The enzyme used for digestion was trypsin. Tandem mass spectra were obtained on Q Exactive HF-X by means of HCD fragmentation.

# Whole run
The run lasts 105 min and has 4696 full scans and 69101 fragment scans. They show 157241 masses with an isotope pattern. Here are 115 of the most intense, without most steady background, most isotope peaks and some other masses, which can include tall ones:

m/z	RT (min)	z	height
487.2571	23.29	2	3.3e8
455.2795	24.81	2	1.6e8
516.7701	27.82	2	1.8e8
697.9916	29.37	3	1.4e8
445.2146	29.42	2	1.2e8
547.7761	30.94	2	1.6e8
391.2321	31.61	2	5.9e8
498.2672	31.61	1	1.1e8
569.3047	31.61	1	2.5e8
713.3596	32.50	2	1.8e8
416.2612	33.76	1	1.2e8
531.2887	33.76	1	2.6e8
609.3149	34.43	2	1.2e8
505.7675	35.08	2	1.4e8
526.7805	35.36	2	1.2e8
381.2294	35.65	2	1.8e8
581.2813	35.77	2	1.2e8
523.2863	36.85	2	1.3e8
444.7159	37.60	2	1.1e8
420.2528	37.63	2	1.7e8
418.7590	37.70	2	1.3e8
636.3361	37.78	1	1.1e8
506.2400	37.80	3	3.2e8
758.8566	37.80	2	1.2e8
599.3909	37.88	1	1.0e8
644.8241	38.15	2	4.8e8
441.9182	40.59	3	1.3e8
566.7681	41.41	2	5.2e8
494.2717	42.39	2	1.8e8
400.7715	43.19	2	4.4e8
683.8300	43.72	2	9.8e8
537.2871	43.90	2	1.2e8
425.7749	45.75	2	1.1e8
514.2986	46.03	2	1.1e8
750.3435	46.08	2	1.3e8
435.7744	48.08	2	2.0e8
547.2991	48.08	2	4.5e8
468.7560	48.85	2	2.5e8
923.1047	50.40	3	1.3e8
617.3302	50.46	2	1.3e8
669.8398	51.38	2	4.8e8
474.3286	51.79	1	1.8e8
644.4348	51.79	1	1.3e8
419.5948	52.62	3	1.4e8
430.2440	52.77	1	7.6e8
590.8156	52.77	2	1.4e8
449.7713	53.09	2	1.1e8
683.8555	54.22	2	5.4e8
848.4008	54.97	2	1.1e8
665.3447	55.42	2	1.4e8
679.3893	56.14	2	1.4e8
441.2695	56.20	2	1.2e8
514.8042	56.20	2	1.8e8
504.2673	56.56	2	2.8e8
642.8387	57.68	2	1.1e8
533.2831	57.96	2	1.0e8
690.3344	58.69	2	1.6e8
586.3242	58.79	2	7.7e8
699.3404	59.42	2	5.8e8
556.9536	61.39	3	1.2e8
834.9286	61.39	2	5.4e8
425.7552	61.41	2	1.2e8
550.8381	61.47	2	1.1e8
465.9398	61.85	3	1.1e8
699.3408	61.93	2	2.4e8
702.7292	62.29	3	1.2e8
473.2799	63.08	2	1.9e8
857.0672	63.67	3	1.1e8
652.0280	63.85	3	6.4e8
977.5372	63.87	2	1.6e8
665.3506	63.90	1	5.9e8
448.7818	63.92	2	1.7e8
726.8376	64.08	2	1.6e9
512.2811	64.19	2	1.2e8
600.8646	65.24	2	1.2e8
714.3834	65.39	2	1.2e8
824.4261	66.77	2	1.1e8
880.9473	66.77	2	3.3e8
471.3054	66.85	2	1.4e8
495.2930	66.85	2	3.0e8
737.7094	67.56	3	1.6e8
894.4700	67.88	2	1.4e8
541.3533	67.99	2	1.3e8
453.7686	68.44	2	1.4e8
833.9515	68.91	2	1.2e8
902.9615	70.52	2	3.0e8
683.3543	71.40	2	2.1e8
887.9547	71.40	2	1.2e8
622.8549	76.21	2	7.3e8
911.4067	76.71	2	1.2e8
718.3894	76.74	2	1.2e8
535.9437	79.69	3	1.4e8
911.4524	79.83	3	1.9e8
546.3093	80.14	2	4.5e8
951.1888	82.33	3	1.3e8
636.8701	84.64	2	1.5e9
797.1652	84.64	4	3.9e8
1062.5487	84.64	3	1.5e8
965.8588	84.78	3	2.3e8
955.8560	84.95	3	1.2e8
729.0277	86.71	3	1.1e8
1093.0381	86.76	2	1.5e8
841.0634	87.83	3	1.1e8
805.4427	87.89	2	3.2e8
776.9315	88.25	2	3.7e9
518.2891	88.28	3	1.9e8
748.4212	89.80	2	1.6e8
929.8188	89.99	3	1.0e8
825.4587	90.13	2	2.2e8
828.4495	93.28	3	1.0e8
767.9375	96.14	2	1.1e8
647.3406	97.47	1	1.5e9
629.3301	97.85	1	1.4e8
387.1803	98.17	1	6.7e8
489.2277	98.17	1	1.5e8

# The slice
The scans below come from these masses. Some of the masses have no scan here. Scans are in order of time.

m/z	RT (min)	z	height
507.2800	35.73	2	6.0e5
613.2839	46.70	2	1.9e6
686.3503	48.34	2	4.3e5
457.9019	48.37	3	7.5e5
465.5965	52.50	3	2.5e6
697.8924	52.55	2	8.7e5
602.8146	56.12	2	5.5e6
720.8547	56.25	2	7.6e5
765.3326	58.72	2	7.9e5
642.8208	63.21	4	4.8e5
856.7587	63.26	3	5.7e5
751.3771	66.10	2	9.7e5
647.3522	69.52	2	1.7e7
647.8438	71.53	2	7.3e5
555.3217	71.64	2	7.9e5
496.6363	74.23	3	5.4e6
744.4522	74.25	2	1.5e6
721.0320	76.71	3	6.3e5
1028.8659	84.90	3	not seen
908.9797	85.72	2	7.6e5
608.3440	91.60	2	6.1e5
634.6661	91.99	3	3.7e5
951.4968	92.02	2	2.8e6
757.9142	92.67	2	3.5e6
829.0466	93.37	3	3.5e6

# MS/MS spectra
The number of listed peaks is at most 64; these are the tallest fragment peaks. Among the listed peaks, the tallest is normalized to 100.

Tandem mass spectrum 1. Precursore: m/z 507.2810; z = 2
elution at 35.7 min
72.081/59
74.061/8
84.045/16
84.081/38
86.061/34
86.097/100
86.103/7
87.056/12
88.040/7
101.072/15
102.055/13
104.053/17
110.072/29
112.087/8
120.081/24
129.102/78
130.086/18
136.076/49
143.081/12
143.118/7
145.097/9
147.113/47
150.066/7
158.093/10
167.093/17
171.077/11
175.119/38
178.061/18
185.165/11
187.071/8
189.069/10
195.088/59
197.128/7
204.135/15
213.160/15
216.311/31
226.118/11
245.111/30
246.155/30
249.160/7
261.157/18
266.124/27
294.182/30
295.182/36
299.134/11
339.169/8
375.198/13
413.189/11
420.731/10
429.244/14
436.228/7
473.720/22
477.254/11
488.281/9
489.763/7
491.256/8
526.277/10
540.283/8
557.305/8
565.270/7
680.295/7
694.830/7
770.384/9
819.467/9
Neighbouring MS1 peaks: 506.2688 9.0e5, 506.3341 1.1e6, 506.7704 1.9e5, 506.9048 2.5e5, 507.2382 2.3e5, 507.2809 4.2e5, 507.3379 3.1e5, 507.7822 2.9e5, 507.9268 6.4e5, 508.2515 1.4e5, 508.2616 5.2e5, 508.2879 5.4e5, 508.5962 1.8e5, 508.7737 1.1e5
Interpretation: GHAFIINNK
Confidence in the match: almost certain
Identified fragments:
84.081	imm. K-17
86.097	imm. L/I
87.056	imm. N
110.072	imm. H
120.081	imm. F
129.102	y1-18
130.086	y1-17
147.113	y1
167.093	a2
195.088	b2
261.157	y2
266.124	b3
375.198	y3
413.189	b4
488.281	y4
526.277	b5
819.467	y7

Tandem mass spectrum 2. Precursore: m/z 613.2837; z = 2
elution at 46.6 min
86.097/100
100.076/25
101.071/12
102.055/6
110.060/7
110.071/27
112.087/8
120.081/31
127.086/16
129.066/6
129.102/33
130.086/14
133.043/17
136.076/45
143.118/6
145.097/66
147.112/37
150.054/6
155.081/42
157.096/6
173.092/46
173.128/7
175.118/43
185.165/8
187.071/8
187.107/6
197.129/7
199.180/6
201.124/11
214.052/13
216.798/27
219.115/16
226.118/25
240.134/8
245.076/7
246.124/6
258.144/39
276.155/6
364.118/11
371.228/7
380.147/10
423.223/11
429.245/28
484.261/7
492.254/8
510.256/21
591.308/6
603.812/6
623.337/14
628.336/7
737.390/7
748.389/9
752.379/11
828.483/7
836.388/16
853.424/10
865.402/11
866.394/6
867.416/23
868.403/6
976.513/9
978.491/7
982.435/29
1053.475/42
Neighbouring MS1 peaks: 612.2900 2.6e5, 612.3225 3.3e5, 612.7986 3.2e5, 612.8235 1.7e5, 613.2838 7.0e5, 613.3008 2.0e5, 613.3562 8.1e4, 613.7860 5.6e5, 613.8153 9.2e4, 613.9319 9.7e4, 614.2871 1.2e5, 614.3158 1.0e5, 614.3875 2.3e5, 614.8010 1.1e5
Interpretation: ATADDELSFEK
Confidence in the match: almost certain
Identified fragments:
86.097	imm. L/I
102.055	imm. E
120.081	imm. F
129.102	y1-18
130.086	y1-17
145.097	a2
147.112	y1
155.081	b2-18
173.092	b2
173.128	int. LS-28
187.071	int. AD
201.124	int. LS
226.118	b3-18
245.076	int. DE
258.144	y2-18
276.155	y2
423.223	y3
510.256	y4
623.337	y5
752.379	y6
867.416	y7
982.435	y8
1053.475	y9

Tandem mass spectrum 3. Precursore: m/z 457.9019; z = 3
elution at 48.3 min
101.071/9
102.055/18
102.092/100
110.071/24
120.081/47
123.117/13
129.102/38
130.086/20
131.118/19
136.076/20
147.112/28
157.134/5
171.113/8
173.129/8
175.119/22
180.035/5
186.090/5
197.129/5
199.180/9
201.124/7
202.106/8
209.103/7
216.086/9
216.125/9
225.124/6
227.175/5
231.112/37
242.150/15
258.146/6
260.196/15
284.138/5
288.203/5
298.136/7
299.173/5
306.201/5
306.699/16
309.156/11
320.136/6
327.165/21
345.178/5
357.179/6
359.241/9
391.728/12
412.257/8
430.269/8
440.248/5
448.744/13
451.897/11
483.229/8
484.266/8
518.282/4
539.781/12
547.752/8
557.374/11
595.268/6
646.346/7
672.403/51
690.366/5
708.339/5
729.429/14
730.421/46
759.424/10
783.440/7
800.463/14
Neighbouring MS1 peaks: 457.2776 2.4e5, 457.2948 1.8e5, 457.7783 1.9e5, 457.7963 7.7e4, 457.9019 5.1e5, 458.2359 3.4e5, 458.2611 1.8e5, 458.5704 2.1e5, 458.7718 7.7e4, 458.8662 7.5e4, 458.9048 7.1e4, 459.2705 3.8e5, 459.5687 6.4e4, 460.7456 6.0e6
Interpretation: QFEAHLQEELK
Confidence in the match: almost certain
Identified fragments:
101.071	a1
102.055	imm. E
110.071	imm. H
120.081	imm. F
129.102	y1-18
130.086	y1-17
147.112	y1
260.196	y2
298.136	b5-18(2+)
448.744	y7(2+)
451.897	precursor-18(3+)
483.229	b8-18(2+)
484.266	y8(2+)
518.282	y4
539.781	y9-18(2+)
547.752	b9-18(2+)
595.268	b5-18
646.346	y5
708.339	b6-18
759.424	y6

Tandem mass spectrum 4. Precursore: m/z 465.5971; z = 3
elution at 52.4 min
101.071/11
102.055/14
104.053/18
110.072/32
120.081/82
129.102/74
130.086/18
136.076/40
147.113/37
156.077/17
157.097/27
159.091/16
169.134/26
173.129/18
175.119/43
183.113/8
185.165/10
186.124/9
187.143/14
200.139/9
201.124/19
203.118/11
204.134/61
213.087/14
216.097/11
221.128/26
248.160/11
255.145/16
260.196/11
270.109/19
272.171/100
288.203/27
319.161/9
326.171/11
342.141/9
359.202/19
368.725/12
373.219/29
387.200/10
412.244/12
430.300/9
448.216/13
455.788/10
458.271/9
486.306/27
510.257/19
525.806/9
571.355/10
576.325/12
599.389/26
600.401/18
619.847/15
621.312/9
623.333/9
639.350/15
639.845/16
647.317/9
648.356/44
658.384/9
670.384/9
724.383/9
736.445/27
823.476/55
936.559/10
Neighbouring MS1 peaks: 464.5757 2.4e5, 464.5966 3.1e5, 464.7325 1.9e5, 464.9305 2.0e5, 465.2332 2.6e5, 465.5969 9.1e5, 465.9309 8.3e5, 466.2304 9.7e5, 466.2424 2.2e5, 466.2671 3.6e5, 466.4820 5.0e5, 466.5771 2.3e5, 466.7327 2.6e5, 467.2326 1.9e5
Interpretation: VGSTNISHLITPR
Confidence in the match: almost certain
Identified fragments:
110.072	imm. H
129.102	a2
157.097	b2
173.129	int. IS-28
175.119	y1
183.113	int. IS-18
201.124	int. IS
216.097	int. TN
255.145	y2-17
272.171	y2
368.725	y6(2+)
373.219	y3
412.244	y7(2+)
486.306	y4
525.806	y9(2+)
576.325	y10(2+)
599.389	y5
619.847	y11(2+)
639.350	y12-18(2+)
639.845	y12-17(2+)
648.356	y12(2+)
736.445	y6
823.476	y7
936.559	y8

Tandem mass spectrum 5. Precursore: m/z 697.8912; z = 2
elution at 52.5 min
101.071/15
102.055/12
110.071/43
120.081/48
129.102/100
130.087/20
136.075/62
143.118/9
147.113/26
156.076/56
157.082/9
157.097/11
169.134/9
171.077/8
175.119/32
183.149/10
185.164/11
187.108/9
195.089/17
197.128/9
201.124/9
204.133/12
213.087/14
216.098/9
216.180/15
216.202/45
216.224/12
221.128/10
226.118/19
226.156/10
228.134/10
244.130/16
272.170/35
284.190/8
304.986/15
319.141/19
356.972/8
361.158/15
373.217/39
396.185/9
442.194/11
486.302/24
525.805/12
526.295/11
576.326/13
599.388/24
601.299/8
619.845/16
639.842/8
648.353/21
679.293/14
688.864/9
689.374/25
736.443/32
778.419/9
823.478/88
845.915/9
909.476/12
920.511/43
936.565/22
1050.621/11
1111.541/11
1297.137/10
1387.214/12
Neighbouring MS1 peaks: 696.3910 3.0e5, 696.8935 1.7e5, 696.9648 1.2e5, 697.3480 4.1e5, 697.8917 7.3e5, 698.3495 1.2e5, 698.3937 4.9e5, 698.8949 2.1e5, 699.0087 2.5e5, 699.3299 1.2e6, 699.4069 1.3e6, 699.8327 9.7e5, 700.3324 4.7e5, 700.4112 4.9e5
The same neutral mass as scan 4, in a different charge state and at about the same time. The peaks in common include that scan's y5, y6, y7, y8, y9(2+), y10(2+), y11(2+) and y12(2+).
Interpretation: VGSTNISHLITPR
Confidence in the match: almost certain
Identified fragments:
110.071	imm. H
129.102	a2
157.097	b2
175.119	y1
201.124	int. IS
216.098	int. TN
226.118	b3-18
228.134	int. NI
244.130	b3
272.170	y2
373.217	y3
442.194	b5-17
486.302	y4
525.805	y9(2+)
576.326	y10(2+)
599.388	y5
619.845	y11(2+)
639.842	y12-17(2+)
648.353	y12(2+)
689.374	precursor-17(2+)
736.443	y6
823.478	y7
909.476	b9
936.565	y8
1050.621	y9

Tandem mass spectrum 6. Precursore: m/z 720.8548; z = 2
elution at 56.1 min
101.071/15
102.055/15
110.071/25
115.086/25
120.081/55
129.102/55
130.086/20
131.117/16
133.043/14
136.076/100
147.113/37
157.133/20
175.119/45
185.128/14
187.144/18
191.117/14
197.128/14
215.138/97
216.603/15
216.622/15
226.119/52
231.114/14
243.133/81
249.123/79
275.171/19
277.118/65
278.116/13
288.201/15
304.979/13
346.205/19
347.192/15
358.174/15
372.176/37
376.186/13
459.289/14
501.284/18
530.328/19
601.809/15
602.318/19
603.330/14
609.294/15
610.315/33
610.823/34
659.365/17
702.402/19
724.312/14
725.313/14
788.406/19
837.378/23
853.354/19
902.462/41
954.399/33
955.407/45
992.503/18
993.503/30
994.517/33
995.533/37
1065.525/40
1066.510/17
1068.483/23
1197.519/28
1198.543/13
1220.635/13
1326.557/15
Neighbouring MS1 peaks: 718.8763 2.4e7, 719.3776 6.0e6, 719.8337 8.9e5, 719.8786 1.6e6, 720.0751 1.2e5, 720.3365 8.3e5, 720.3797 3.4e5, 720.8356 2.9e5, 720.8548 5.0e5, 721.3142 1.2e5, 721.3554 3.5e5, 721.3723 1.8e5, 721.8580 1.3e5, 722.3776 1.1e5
Interpretation: EFVYNEEALAAGK
Confidence in the match: almost certain
Identified fragments:
102.055	a1
120.081	imm. F
129.102	y1-18
130.086	y1-17
136.076	imm. Y
147.113	y1
249.123	a2
275.171	y3
277.118	b2
346.205	y4
358.174	b3-18
376.186	b3
459.289	y5
530.328	y6
659.365	y7
788.406	y8
902.462	y9
1065.525	y10

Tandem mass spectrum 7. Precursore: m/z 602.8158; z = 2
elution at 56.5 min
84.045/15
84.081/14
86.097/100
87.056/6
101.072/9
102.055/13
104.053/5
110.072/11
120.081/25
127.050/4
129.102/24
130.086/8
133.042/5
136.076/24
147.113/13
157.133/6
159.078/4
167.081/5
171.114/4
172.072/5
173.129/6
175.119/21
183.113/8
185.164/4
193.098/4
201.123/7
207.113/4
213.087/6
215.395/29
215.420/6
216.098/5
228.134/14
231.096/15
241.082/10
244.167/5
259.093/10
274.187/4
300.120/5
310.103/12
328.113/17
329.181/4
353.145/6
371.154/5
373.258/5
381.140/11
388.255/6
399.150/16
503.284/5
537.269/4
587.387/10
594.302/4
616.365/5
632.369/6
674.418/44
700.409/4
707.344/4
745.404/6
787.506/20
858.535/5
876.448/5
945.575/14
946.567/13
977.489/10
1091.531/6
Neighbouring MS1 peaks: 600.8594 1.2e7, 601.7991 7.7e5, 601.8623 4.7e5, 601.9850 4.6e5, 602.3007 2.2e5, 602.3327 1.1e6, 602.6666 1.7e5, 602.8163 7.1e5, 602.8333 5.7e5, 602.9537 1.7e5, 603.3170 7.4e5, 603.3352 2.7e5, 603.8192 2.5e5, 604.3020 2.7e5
Interpretation: INTMELDLQK
Confidence in the match: almost certain
Identified fragments:
84.045	imm. E-18
84.081	imm. K-17
86.097	imm. L/I
87.056	imm. N
101.072	imm. Q
102.055	imm. E
104.053	imm. M
129.102	y1-18
130.086	y1-17
147.113	y1
228.134	b2
329.181	b3
388.255	y3
503.284	y4
537.269	y9-18(2+)
594.302	precursor-17(2+)
616.365	y5
745.404	y6
876.448	y7
977.489	y8
1091.531	y9

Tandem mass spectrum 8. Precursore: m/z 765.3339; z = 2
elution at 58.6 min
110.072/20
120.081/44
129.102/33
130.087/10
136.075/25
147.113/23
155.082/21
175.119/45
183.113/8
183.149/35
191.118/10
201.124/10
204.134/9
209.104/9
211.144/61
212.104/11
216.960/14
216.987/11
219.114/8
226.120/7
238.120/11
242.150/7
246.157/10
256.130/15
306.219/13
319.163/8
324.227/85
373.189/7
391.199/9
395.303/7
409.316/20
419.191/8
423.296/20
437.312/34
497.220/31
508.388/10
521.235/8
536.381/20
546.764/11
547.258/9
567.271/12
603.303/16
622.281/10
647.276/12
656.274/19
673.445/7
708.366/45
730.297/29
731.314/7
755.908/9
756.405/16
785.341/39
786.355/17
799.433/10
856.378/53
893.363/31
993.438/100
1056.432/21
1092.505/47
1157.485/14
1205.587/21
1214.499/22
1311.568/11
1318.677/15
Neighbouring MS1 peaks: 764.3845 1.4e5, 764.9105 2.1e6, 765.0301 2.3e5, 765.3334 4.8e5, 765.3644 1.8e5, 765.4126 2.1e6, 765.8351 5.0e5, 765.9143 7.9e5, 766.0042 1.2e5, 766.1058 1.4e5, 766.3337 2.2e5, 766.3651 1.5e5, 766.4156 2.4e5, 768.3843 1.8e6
Interpretation: FAPGTYYYMC(cam)TR
Confidence in the match: almost certain
Identified fragments:
120.081	imm. F
136.075	imm. Y
175.119	y1
191.118	a2
219.114	b2
226.120	int. APG
238.120	int. PGT-18
256.130	int. PGT
373.189	b4
419.191	int. PGTY
647.276	y10-18(2+)
656.274	y10(2+)
730.297	y5
893.363	y6
1056.432	y7
1157.485	y8
1214.499	y9
1311.568	y10

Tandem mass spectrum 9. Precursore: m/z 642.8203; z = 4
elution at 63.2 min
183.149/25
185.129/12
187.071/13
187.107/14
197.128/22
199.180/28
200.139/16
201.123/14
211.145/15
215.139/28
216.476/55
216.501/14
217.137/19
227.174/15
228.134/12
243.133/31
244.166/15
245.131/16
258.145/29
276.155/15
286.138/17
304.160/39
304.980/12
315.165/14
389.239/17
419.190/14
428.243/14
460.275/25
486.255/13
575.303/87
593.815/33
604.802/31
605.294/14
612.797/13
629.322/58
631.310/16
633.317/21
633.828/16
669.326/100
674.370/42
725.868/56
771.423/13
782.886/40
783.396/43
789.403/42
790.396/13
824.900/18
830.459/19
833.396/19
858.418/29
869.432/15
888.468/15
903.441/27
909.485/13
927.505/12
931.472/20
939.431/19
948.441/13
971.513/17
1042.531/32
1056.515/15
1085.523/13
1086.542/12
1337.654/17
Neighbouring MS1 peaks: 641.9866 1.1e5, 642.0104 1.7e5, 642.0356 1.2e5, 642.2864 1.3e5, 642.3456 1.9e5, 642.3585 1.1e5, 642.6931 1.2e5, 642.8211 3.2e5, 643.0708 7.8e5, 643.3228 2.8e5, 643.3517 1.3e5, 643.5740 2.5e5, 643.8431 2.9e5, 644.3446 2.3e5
Interpretation: IEEHFGRPIEELNTNDVDALEK
Confidence in the match: almost certain
Identified fragments:
183.149	int. PI-28
185.129	int. AL
187.071	int. DA
200.139	int. LN-28
211.145	int. PI
215.139	a2
228.134	int. LN
243.133	b2
258.145	y2-18
276.155	y2
286.138	int. VDA
389.239	y3
460.275	y4
575.303	y5
604.802	b10(2+)
669.326	b11(2+)
674.370	y6
725.868	b12(2+)
782.886	b13(2+)
789.403	y7
824.900	b14-17(2+)
869.432	b7
903.441	y8
939.431	b16-17(2+)
1337.654	b11

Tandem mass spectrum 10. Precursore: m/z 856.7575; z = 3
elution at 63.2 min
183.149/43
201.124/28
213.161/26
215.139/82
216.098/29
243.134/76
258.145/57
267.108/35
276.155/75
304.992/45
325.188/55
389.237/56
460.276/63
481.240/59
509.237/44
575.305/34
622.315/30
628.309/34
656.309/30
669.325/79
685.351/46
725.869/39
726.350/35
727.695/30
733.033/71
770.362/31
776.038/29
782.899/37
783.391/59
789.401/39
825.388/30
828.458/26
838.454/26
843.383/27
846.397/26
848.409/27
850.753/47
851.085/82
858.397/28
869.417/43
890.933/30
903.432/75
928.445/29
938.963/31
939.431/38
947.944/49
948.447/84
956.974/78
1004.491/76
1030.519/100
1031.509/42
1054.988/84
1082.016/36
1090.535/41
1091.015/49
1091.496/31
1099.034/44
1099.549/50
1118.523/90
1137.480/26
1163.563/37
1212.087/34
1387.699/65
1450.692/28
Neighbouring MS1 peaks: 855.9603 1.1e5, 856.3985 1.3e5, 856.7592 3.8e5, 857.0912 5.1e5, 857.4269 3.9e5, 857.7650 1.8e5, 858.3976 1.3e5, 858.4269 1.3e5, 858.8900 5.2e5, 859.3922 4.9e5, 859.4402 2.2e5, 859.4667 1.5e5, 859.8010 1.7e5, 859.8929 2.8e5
Same neutral mass as scan 9, at another charge and at about the same time. Recurring here: scan 9's b12(2+), b13(2+), y2, y3, y4, y5, y7 and y8.
Interpretation: IEEHFGRPIEELNTNDVDALEK
Confidence in the match: almost certain
Identified fragments:
215.139	a2
216.098	int. NT
243.134	b2
258.145	y2-18
267.108	int. EH
276.155	y2
389.237	y3
460.276	y4
481.240	a4
509.237	b4
575.305	y5
628.309	a5
656.309	b5
669.325	b11(2+)
725.869	b12(2+)
733.033	y19(3+)
782.899	b13(2+)
789.401	y7
850.753	precursor-18(3+)
851.085	precursor-17(3+)
869.417	b7
903.432	y8
938.963	b16-18(2+)
939.431	b16-17(2+)
947.944	b16(2+)
948.447	b16(2+) iso1
956.974	y17(2+)
1004.491	y9
1030.519	y18(2+)
1054.988	b18(2+)
1082.016	b19-17(2+)
1090.535	b19(2+)
1099.034	y19(2+)
1118.523	y10
1163.563	y20(2+)

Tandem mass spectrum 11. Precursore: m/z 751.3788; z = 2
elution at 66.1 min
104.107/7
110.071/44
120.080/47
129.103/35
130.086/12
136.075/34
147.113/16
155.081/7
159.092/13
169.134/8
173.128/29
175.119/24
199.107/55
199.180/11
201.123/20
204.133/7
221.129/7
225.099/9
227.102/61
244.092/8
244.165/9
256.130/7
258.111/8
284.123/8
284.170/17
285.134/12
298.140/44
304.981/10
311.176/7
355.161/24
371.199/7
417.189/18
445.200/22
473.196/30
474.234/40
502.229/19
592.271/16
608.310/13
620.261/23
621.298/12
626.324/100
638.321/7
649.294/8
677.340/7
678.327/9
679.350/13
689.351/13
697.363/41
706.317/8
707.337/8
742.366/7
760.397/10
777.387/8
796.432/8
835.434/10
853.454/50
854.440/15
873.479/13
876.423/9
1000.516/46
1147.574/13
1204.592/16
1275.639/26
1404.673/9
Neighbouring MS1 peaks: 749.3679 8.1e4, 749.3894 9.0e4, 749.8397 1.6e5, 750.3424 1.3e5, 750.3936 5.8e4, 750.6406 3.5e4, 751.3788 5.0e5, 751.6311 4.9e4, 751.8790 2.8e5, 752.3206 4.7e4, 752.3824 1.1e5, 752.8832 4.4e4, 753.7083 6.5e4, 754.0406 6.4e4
Interpretation: PEAGFFGVAPGTSHK
Confidence in the match: almost certain
Identified fragments:
110.071	imm. H
120.080	imm. F
129.103	y1-18
130.086	y1-17
147.113	y1
155.081	int. PG
199.107	a2
225.099	int. SH
227.102	b2
256.130	int. PGT
284.170	y2
298.140	b3
355.161	b4
371.199	y3
474.234	a5
502.229	b5
608.310	y6-18
621.298	a6
626.324	y6
638.321	y13(2+)
649.294	b6
678.327	b14(2+)
679.350	y7-18
697.363	y7
706.317	b7
742.366	precursor-18(2+)
796.432	y8
835.434	y9-18
853.454	y9
876.423	b9
1000.516	y10
1147.574	y11
1204.592	y12
1275.639	y13
1404.673	y14

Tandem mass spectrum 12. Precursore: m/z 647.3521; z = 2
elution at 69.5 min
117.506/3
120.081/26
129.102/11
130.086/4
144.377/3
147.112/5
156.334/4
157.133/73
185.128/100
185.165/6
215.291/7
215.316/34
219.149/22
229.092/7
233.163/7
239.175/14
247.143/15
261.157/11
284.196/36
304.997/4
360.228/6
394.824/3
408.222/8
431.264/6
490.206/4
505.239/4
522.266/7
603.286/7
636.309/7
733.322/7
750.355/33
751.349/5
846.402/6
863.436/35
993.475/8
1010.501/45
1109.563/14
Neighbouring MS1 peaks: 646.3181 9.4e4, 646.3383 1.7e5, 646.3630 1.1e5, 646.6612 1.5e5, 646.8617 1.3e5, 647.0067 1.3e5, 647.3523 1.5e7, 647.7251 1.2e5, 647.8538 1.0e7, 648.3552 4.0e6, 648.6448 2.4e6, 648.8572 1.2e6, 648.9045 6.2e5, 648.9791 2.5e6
Interpretation: ALVFLNNNFNK
Confidence in the match: almost certain
Identified fragments:
120.081	imm. F
129.102	y1-18
130.086	y1-17
147.112	y1
157.133	a2
185.128	b2
219.149	int. VF-28
229.092	int. NN
247.143	int. VF
261.157	y2
284.196	b3
360.228	int. LVF
408.222	y3
431.264	b4
490.206	int. NNNF
505.239	y4-17
522.266	y4
636.309	y5
733.322	y6-17
750.355	y6
846.402	y7-17
863.436	y7
993.475	y8-17
1010.501	y8
1109.563	y9

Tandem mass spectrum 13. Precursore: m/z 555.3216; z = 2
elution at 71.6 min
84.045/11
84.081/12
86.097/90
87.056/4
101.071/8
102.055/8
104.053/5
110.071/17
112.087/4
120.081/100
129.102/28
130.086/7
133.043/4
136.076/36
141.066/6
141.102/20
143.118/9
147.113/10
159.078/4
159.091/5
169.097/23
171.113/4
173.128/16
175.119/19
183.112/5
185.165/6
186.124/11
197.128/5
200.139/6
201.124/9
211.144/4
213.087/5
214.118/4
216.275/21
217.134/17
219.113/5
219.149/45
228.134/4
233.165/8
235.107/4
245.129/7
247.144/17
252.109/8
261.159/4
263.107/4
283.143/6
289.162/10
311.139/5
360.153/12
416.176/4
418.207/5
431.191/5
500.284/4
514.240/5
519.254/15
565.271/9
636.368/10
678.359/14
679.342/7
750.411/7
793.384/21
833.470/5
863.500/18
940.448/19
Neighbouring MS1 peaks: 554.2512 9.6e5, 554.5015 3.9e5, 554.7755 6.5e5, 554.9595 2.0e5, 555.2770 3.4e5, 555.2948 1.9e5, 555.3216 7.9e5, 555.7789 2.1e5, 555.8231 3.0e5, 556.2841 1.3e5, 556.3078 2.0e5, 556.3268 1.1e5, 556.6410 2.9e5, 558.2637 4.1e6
Interpretation: VFLNTAGFIK
Confidence in the match: more likely than not
Identified fragments:
84.081	imm. K-17
86.097	imm. L/I
87.056	imm. N
120.081	imm. F
129.102	y1-18
130.086	y1-17
147.113	y1
219.149	a2
247.144	b2
636.368	y6
750.411	y7
863.500	y8
Apparently also in the isolation window: APFDLFENR (2+, m/z 554.77): b2 169.097, y1 175.119, y2 289.162, y3 418.207, b4 431.191, y4 565.271, y5 678.359, y6 793.384, y7 940.448

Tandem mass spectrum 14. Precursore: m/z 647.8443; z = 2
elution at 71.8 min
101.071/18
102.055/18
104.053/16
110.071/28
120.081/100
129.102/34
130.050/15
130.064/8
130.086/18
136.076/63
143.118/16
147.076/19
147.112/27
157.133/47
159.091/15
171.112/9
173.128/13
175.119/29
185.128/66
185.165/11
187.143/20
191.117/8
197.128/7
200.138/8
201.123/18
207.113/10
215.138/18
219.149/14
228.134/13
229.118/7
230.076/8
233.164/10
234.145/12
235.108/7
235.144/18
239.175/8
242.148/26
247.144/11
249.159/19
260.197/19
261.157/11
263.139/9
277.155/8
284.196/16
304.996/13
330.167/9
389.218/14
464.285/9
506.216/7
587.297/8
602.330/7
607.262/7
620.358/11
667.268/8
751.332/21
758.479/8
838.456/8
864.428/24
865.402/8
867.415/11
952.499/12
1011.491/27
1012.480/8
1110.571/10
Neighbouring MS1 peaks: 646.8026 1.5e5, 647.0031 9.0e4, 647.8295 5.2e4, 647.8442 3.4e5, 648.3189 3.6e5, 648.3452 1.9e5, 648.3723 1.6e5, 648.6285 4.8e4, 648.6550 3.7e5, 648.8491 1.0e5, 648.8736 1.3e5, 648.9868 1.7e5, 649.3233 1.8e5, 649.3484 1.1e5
Interpretation: ALVFLNN(deam)NFNK
Confidence in the match: less likely
Lower-ranked matches: ALVFLN(deam)NNFNK, less likely; ALVFLNNN(deam)FNK, less likely
The fragments leave the site open.
Identified fragments (top candidate):
120.081	imm. F
129.102	y1-18
130.086	y1-17
147.112	y1
157.133	a2
185.128	b2
261.157	y2
284.196	b3
751.332	y6
864.428	y7
1011.491	y8
1110.571	y9

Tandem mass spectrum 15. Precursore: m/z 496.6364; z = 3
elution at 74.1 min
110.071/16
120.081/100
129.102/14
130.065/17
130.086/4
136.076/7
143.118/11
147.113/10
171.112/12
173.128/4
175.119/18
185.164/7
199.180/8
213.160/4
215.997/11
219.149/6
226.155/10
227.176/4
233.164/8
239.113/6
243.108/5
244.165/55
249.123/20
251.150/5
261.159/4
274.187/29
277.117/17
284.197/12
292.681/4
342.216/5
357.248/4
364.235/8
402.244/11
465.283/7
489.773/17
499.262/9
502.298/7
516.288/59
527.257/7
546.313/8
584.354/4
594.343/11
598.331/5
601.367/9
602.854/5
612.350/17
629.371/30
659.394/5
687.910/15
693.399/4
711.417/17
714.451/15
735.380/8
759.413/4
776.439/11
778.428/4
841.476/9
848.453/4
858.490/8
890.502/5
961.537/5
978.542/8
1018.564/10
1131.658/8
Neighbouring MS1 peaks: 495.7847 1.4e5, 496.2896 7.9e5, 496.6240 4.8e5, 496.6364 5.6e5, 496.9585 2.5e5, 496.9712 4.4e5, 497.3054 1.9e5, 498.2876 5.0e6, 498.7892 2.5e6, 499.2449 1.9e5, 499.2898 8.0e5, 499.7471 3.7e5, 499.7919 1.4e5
Interpretation: LGLLLHDQLQIPK
Confidence in the match: almost certain
Identified fragments:
110.071	imm. H
129.102	y1-18
130.086	y1-17
143.118	a2
147.113	y1
171.112	b2
226.155	y2-18
244.165	y2
284.197	b3
357.248	y3
364.235	int. LLH
489.773	y8(2+)
502.298	b9(2+)
546.313	y9(2+)
594.343	y10-17(2+)
602.854	y10(2+)
659.394	y11(2+)
687.910	y12(2+)
841.476	y7
890.502	b8
978.542	y8
1131.658	b10

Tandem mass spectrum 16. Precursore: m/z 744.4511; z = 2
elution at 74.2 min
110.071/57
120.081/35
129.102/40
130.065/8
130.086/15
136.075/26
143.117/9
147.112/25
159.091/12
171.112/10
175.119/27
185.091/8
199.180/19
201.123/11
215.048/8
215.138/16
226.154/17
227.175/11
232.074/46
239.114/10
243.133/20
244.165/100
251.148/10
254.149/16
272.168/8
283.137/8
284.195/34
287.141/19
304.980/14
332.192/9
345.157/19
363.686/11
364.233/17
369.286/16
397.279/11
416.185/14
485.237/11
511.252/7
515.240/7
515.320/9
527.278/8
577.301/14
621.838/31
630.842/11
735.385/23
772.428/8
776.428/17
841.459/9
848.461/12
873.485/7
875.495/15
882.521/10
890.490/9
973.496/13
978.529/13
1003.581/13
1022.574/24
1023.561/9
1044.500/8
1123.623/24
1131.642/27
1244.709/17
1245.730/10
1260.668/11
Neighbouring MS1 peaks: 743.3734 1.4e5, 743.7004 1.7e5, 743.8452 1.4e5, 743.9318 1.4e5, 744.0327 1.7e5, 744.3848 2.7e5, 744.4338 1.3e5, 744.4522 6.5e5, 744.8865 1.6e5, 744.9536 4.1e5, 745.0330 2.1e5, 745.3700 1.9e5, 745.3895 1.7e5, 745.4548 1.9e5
The same neutral mass as scan 15, in a different charge state and at about the same time. The peaks in common include scan 15's b2, b3, b10, y1, y2 and y8.
Interpretation: LGLLLHDQLQIPK
Confidence in the match: almost certain
Identified fragments:
110.071	imm. H
129.102	y1-18
130.086	y1-17
143.117	a2
147.112	y1
171.112	b2
226.154	y2-18
244.165	y2
284.195	b3
364.233	int. LLH
369.286	a4
397.279	b4
873.485	b8-17
978.529	y8
1003.581	b9
1131.642	b10

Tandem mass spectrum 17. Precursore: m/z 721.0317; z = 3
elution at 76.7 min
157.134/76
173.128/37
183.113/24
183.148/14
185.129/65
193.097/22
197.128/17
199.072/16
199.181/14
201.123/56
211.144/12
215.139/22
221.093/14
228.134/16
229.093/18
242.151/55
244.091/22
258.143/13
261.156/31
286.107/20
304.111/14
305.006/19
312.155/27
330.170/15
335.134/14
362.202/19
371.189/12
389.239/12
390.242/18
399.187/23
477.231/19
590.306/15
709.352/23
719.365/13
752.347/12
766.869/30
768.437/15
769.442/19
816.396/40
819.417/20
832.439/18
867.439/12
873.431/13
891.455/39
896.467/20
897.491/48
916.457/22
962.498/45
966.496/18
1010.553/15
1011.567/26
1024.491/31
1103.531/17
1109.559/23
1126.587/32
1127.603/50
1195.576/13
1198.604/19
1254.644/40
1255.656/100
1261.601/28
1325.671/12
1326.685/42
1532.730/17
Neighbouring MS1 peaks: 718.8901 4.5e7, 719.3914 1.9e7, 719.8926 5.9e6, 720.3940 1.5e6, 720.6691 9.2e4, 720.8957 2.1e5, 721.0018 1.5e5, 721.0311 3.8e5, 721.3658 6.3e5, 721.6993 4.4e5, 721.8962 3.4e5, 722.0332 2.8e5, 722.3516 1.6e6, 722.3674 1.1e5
Interpretation: LSESLVN(deam)GVASHFTQLDTNK
Confidence in the match: almost certain
Identified fragments:
173.128	a2
183.113	b2-18
201.123	b2
228.134	int. GVA
258.143	int. VAS
261.156	y2
304.111	int. SES
312.155	b3-18
330.170	b3
362.202	y3
371.189	int. VN(deam)GV
399.187	b4-18
477.231	y4
590.306	y5
709.352	y13(2+)
766.869	y14(2+)
816.396	y15(2+)
819.417	y7
891.455	b17-18(2+)
916.457	y17(2+)
966.496	y8
1024.491	y19(2+)
1103.531	y9
1195.576	b12
1261.601	y11
1532.730	y14

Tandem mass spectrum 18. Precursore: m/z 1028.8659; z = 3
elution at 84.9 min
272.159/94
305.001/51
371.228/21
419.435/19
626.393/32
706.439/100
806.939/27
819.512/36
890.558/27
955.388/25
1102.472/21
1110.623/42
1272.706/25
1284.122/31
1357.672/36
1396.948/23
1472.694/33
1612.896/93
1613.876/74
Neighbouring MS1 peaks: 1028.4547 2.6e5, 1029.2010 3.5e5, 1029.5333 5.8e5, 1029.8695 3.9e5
Interpretation: TGIVFDSGDGVSHTVPIYEGYALPHAILR
Confidence in the match: highly likely
Identified fragments:
272.159	b3
371.228	b4
706.439	y6
806.939	y14(2+)
819.512	y7
890.558	y8
1110.623	y10
1284.122	y24(2+)
1357.672	y25(2+)
1472.694	b15
1612.896	y14

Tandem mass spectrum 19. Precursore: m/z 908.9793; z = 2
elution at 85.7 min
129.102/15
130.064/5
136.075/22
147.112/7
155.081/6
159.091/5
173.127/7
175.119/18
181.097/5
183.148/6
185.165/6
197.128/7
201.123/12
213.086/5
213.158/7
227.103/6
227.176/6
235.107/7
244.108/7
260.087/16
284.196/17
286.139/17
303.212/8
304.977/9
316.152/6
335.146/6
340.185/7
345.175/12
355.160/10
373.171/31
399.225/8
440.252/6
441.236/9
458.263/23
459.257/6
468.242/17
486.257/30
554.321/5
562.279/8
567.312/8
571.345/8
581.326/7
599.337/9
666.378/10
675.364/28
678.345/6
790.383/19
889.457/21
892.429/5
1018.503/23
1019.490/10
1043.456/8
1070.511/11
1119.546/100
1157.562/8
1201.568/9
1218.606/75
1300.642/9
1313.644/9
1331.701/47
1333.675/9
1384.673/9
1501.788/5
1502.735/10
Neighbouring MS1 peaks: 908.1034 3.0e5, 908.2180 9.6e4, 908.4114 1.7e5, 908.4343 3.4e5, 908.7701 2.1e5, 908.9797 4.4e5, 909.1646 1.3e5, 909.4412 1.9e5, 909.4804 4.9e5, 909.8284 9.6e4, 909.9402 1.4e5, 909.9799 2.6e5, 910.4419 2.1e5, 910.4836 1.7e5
Interpretation: LSDGLLVTEVDLNLC(cam)R
Confidence in the match: almost certain
Identified fragments:
173.127	a2
175.119	y1
185.165	int. LV-28
201.123	b2
213.158	int. LV
227.176	int. LL
260.087	int. SDG
284.196	int. GLL
286.139	int. DGL
316.152	b3
335.146	y2
345.175	a4
355.160	b4-18
373.171	b4
399.225	int. DGLL
458.263	a5
468.242	b5-18
486.257	b5
562.279	y4
571.345	a6
581.326	b6-18
599.337	b6
675.364	y5
790.383	y6
889.457	y7
1018.503	y8
1119.546	y9
1201.568	y10-17
1218.606	y10
1331.701	y11
1501.788	y13

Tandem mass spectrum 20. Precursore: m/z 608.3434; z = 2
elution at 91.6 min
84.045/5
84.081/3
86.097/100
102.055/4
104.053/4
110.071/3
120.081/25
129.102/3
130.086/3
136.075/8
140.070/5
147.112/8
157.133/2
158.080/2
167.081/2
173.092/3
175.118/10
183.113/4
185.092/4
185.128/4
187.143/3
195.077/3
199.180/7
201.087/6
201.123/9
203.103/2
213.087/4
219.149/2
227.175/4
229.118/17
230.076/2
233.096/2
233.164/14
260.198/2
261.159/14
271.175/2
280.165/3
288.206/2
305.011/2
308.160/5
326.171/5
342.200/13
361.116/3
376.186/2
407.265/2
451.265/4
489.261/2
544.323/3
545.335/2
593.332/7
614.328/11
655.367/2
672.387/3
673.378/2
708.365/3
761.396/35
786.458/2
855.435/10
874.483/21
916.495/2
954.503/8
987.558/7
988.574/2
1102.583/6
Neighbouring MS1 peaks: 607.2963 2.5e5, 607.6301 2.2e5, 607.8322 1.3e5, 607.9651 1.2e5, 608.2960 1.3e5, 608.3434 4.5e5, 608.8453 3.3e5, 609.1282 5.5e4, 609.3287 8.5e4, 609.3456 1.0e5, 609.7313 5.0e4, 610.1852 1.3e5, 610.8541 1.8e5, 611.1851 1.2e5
Interpretation: LDIIFYYLR
Confidence in the match: almost certain
Identified fragments:
86.097	imm. L/I
120.081	imm. F
136.075	imm. Y
175.118	y1
199.180	int. II-28
201.123	a2
227.175	int. II
229.118	b2
233.164	int. IF-28
261.159	int. IF
271.175	y2-17
288.206	y2
342.200	b3
451.265	y3
614.328	y4
761.396	y5
874.483	y6
987.558	y7
1102.583	y8

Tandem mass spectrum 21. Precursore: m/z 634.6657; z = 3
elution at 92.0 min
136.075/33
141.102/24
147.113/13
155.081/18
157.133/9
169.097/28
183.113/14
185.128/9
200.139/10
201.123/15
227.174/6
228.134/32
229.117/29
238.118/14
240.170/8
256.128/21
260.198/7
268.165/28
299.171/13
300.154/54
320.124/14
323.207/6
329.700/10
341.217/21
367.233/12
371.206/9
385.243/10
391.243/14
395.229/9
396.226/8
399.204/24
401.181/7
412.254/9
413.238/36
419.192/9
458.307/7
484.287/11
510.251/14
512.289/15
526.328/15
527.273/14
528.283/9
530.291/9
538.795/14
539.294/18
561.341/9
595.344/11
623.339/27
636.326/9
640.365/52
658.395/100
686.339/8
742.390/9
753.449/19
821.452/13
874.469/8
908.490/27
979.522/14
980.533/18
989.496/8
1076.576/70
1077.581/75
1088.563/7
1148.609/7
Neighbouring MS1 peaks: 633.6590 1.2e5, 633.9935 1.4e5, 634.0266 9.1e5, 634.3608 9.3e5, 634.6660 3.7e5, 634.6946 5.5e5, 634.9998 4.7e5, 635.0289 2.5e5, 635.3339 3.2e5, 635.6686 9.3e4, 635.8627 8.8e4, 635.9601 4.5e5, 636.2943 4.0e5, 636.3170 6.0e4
Interpretation: GDFVPGIQVDGMDILAVR
Confidence in the match: highly likely
Identified fragments:
320.124	b3
401.181	b4-18
419.192	b4
458.307	y4
528.283	y15(3+)
686.339	b7
742.390	y14(2+)
874.469	y8
989.496	y9
1088.563	y10

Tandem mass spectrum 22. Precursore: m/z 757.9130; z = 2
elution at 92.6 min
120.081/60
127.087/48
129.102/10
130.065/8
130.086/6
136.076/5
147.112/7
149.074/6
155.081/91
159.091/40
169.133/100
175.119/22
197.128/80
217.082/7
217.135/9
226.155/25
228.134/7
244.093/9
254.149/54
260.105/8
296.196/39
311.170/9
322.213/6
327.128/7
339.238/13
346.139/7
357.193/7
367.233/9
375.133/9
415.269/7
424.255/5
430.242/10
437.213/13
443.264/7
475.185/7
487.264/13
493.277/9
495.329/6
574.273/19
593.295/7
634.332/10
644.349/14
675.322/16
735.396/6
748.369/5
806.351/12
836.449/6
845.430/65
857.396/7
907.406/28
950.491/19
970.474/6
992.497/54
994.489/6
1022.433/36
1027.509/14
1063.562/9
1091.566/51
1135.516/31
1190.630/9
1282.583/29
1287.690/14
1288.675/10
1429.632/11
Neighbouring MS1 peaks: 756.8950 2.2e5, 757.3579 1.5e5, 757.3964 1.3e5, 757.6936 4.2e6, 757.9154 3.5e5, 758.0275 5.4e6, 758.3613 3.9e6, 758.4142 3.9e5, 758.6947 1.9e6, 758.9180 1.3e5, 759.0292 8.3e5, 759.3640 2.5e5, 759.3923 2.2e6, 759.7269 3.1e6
Interpretation: GGIPVVFPNFGPWK
Confidence in the match: almost certain
Identified fragments:
120.081	imm. F
129.102	y1-18
130.086	y1-17
147.112	y1
159.091	imm. W
228.134	b3
296.196	int. PVV
367.233	int. GIPV
424.255	b5
430.242	y3
443.264	int. PVVF
487.264	y4
634.332	y5
644.349	y11(2+)
748.369	y6
845.430	y7
992.497	y8
1091.566	y9
1190.630	y10
1287.690	y11

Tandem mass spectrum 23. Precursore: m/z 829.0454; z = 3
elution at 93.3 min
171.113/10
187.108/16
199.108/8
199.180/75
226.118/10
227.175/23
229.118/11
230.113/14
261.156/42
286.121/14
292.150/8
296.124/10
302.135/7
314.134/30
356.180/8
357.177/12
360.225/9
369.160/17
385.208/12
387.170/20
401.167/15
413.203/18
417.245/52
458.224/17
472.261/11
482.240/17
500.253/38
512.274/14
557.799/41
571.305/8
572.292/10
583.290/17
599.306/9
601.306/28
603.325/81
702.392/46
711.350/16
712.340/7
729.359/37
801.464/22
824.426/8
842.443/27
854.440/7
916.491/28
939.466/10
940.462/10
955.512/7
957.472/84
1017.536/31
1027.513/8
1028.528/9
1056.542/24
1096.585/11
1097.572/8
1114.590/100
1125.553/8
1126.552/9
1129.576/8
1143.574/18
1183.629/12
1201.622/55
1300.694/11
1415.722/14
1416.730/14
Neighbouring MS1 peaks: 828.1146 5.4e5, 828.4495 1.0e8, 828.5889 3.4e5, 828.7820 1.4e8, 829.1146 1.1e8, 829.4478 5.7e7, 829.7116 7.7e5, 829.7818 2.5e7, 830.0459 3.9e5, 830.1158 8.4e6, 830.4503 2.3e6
Interpretation: NAGLSSSSAFVC(cam)C(cam)SGLATMHANGGK isolated at M+1
Confidence in the match: less likely
Lower-ranked matches: N(deam)AGLSSSSAFVC(cam)C(cam)SGLATMHANGGK, less likely
The 1 Da shift has two readings: isotope or deamidation.
Identified fragments (top candidate):
187.108	y2-17
261.156	y3
292.150	y6(2+)
500.253	y10(2+)
572.292	y12(2+)
583.290	y6
1056.542	y11
1125.553	y12-18
1126.552	y12-17
1143.574	y12

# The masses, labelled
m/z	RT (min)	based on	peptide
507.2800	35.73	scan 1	GHAFIINNK
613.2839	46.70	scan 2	ATADDELSFEK
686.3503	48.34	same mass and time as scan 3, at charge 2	QFEAHLQEELK
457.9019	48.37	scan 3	QFEAHLQEELK
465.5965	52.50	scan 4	VGSTNISHLITPR
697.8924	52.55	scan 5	VGSTNISHLITPR
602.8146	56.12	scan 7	INTMELDLQK
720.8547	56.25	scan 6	EFVYNEEALAAGK
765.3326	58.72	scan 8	FAPGTYYYMC(cam)TR
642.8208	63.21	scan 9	IEEHFGRPIEELNTNDVDALEK
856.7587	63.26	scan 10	IEEHFGRPIEELNTNDVDALEK
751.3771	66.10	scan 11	PEAGFFGVAPGTSHK
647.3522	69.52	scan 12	ALVFLNNNFNK
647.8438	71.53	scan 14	ALVFLNN(deam)NFNK (site uncertain)
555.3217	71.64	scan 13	VFLNTAGFIK (uncertain)
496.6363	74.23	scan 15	LGLLLHDQLQIPK
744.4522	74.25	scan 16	LGLLLHDQLQIPK
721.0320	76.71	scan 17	LSESLVN(deam)GVASHFTQLDTNK
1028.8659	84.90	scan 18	TGIVFDSGDGVSHTVPIYEGYALPHAILR
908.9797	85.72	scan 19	LSDGLLVTEVDLNLC(cam)R
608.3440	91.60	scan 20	LDIIFYYLR
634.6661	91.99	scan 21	GDFVPGIQVDGMDILAVR
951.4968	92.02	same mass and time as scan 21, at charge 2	GDFVPGIQVDGMDILAVR
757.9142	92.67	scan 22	GGIPVVFPNFGPWK
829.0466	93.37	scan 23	NAGLSSSSAFVC(cam)C(cam)SGLATMHANGGK isolated at M+1 (only a guess)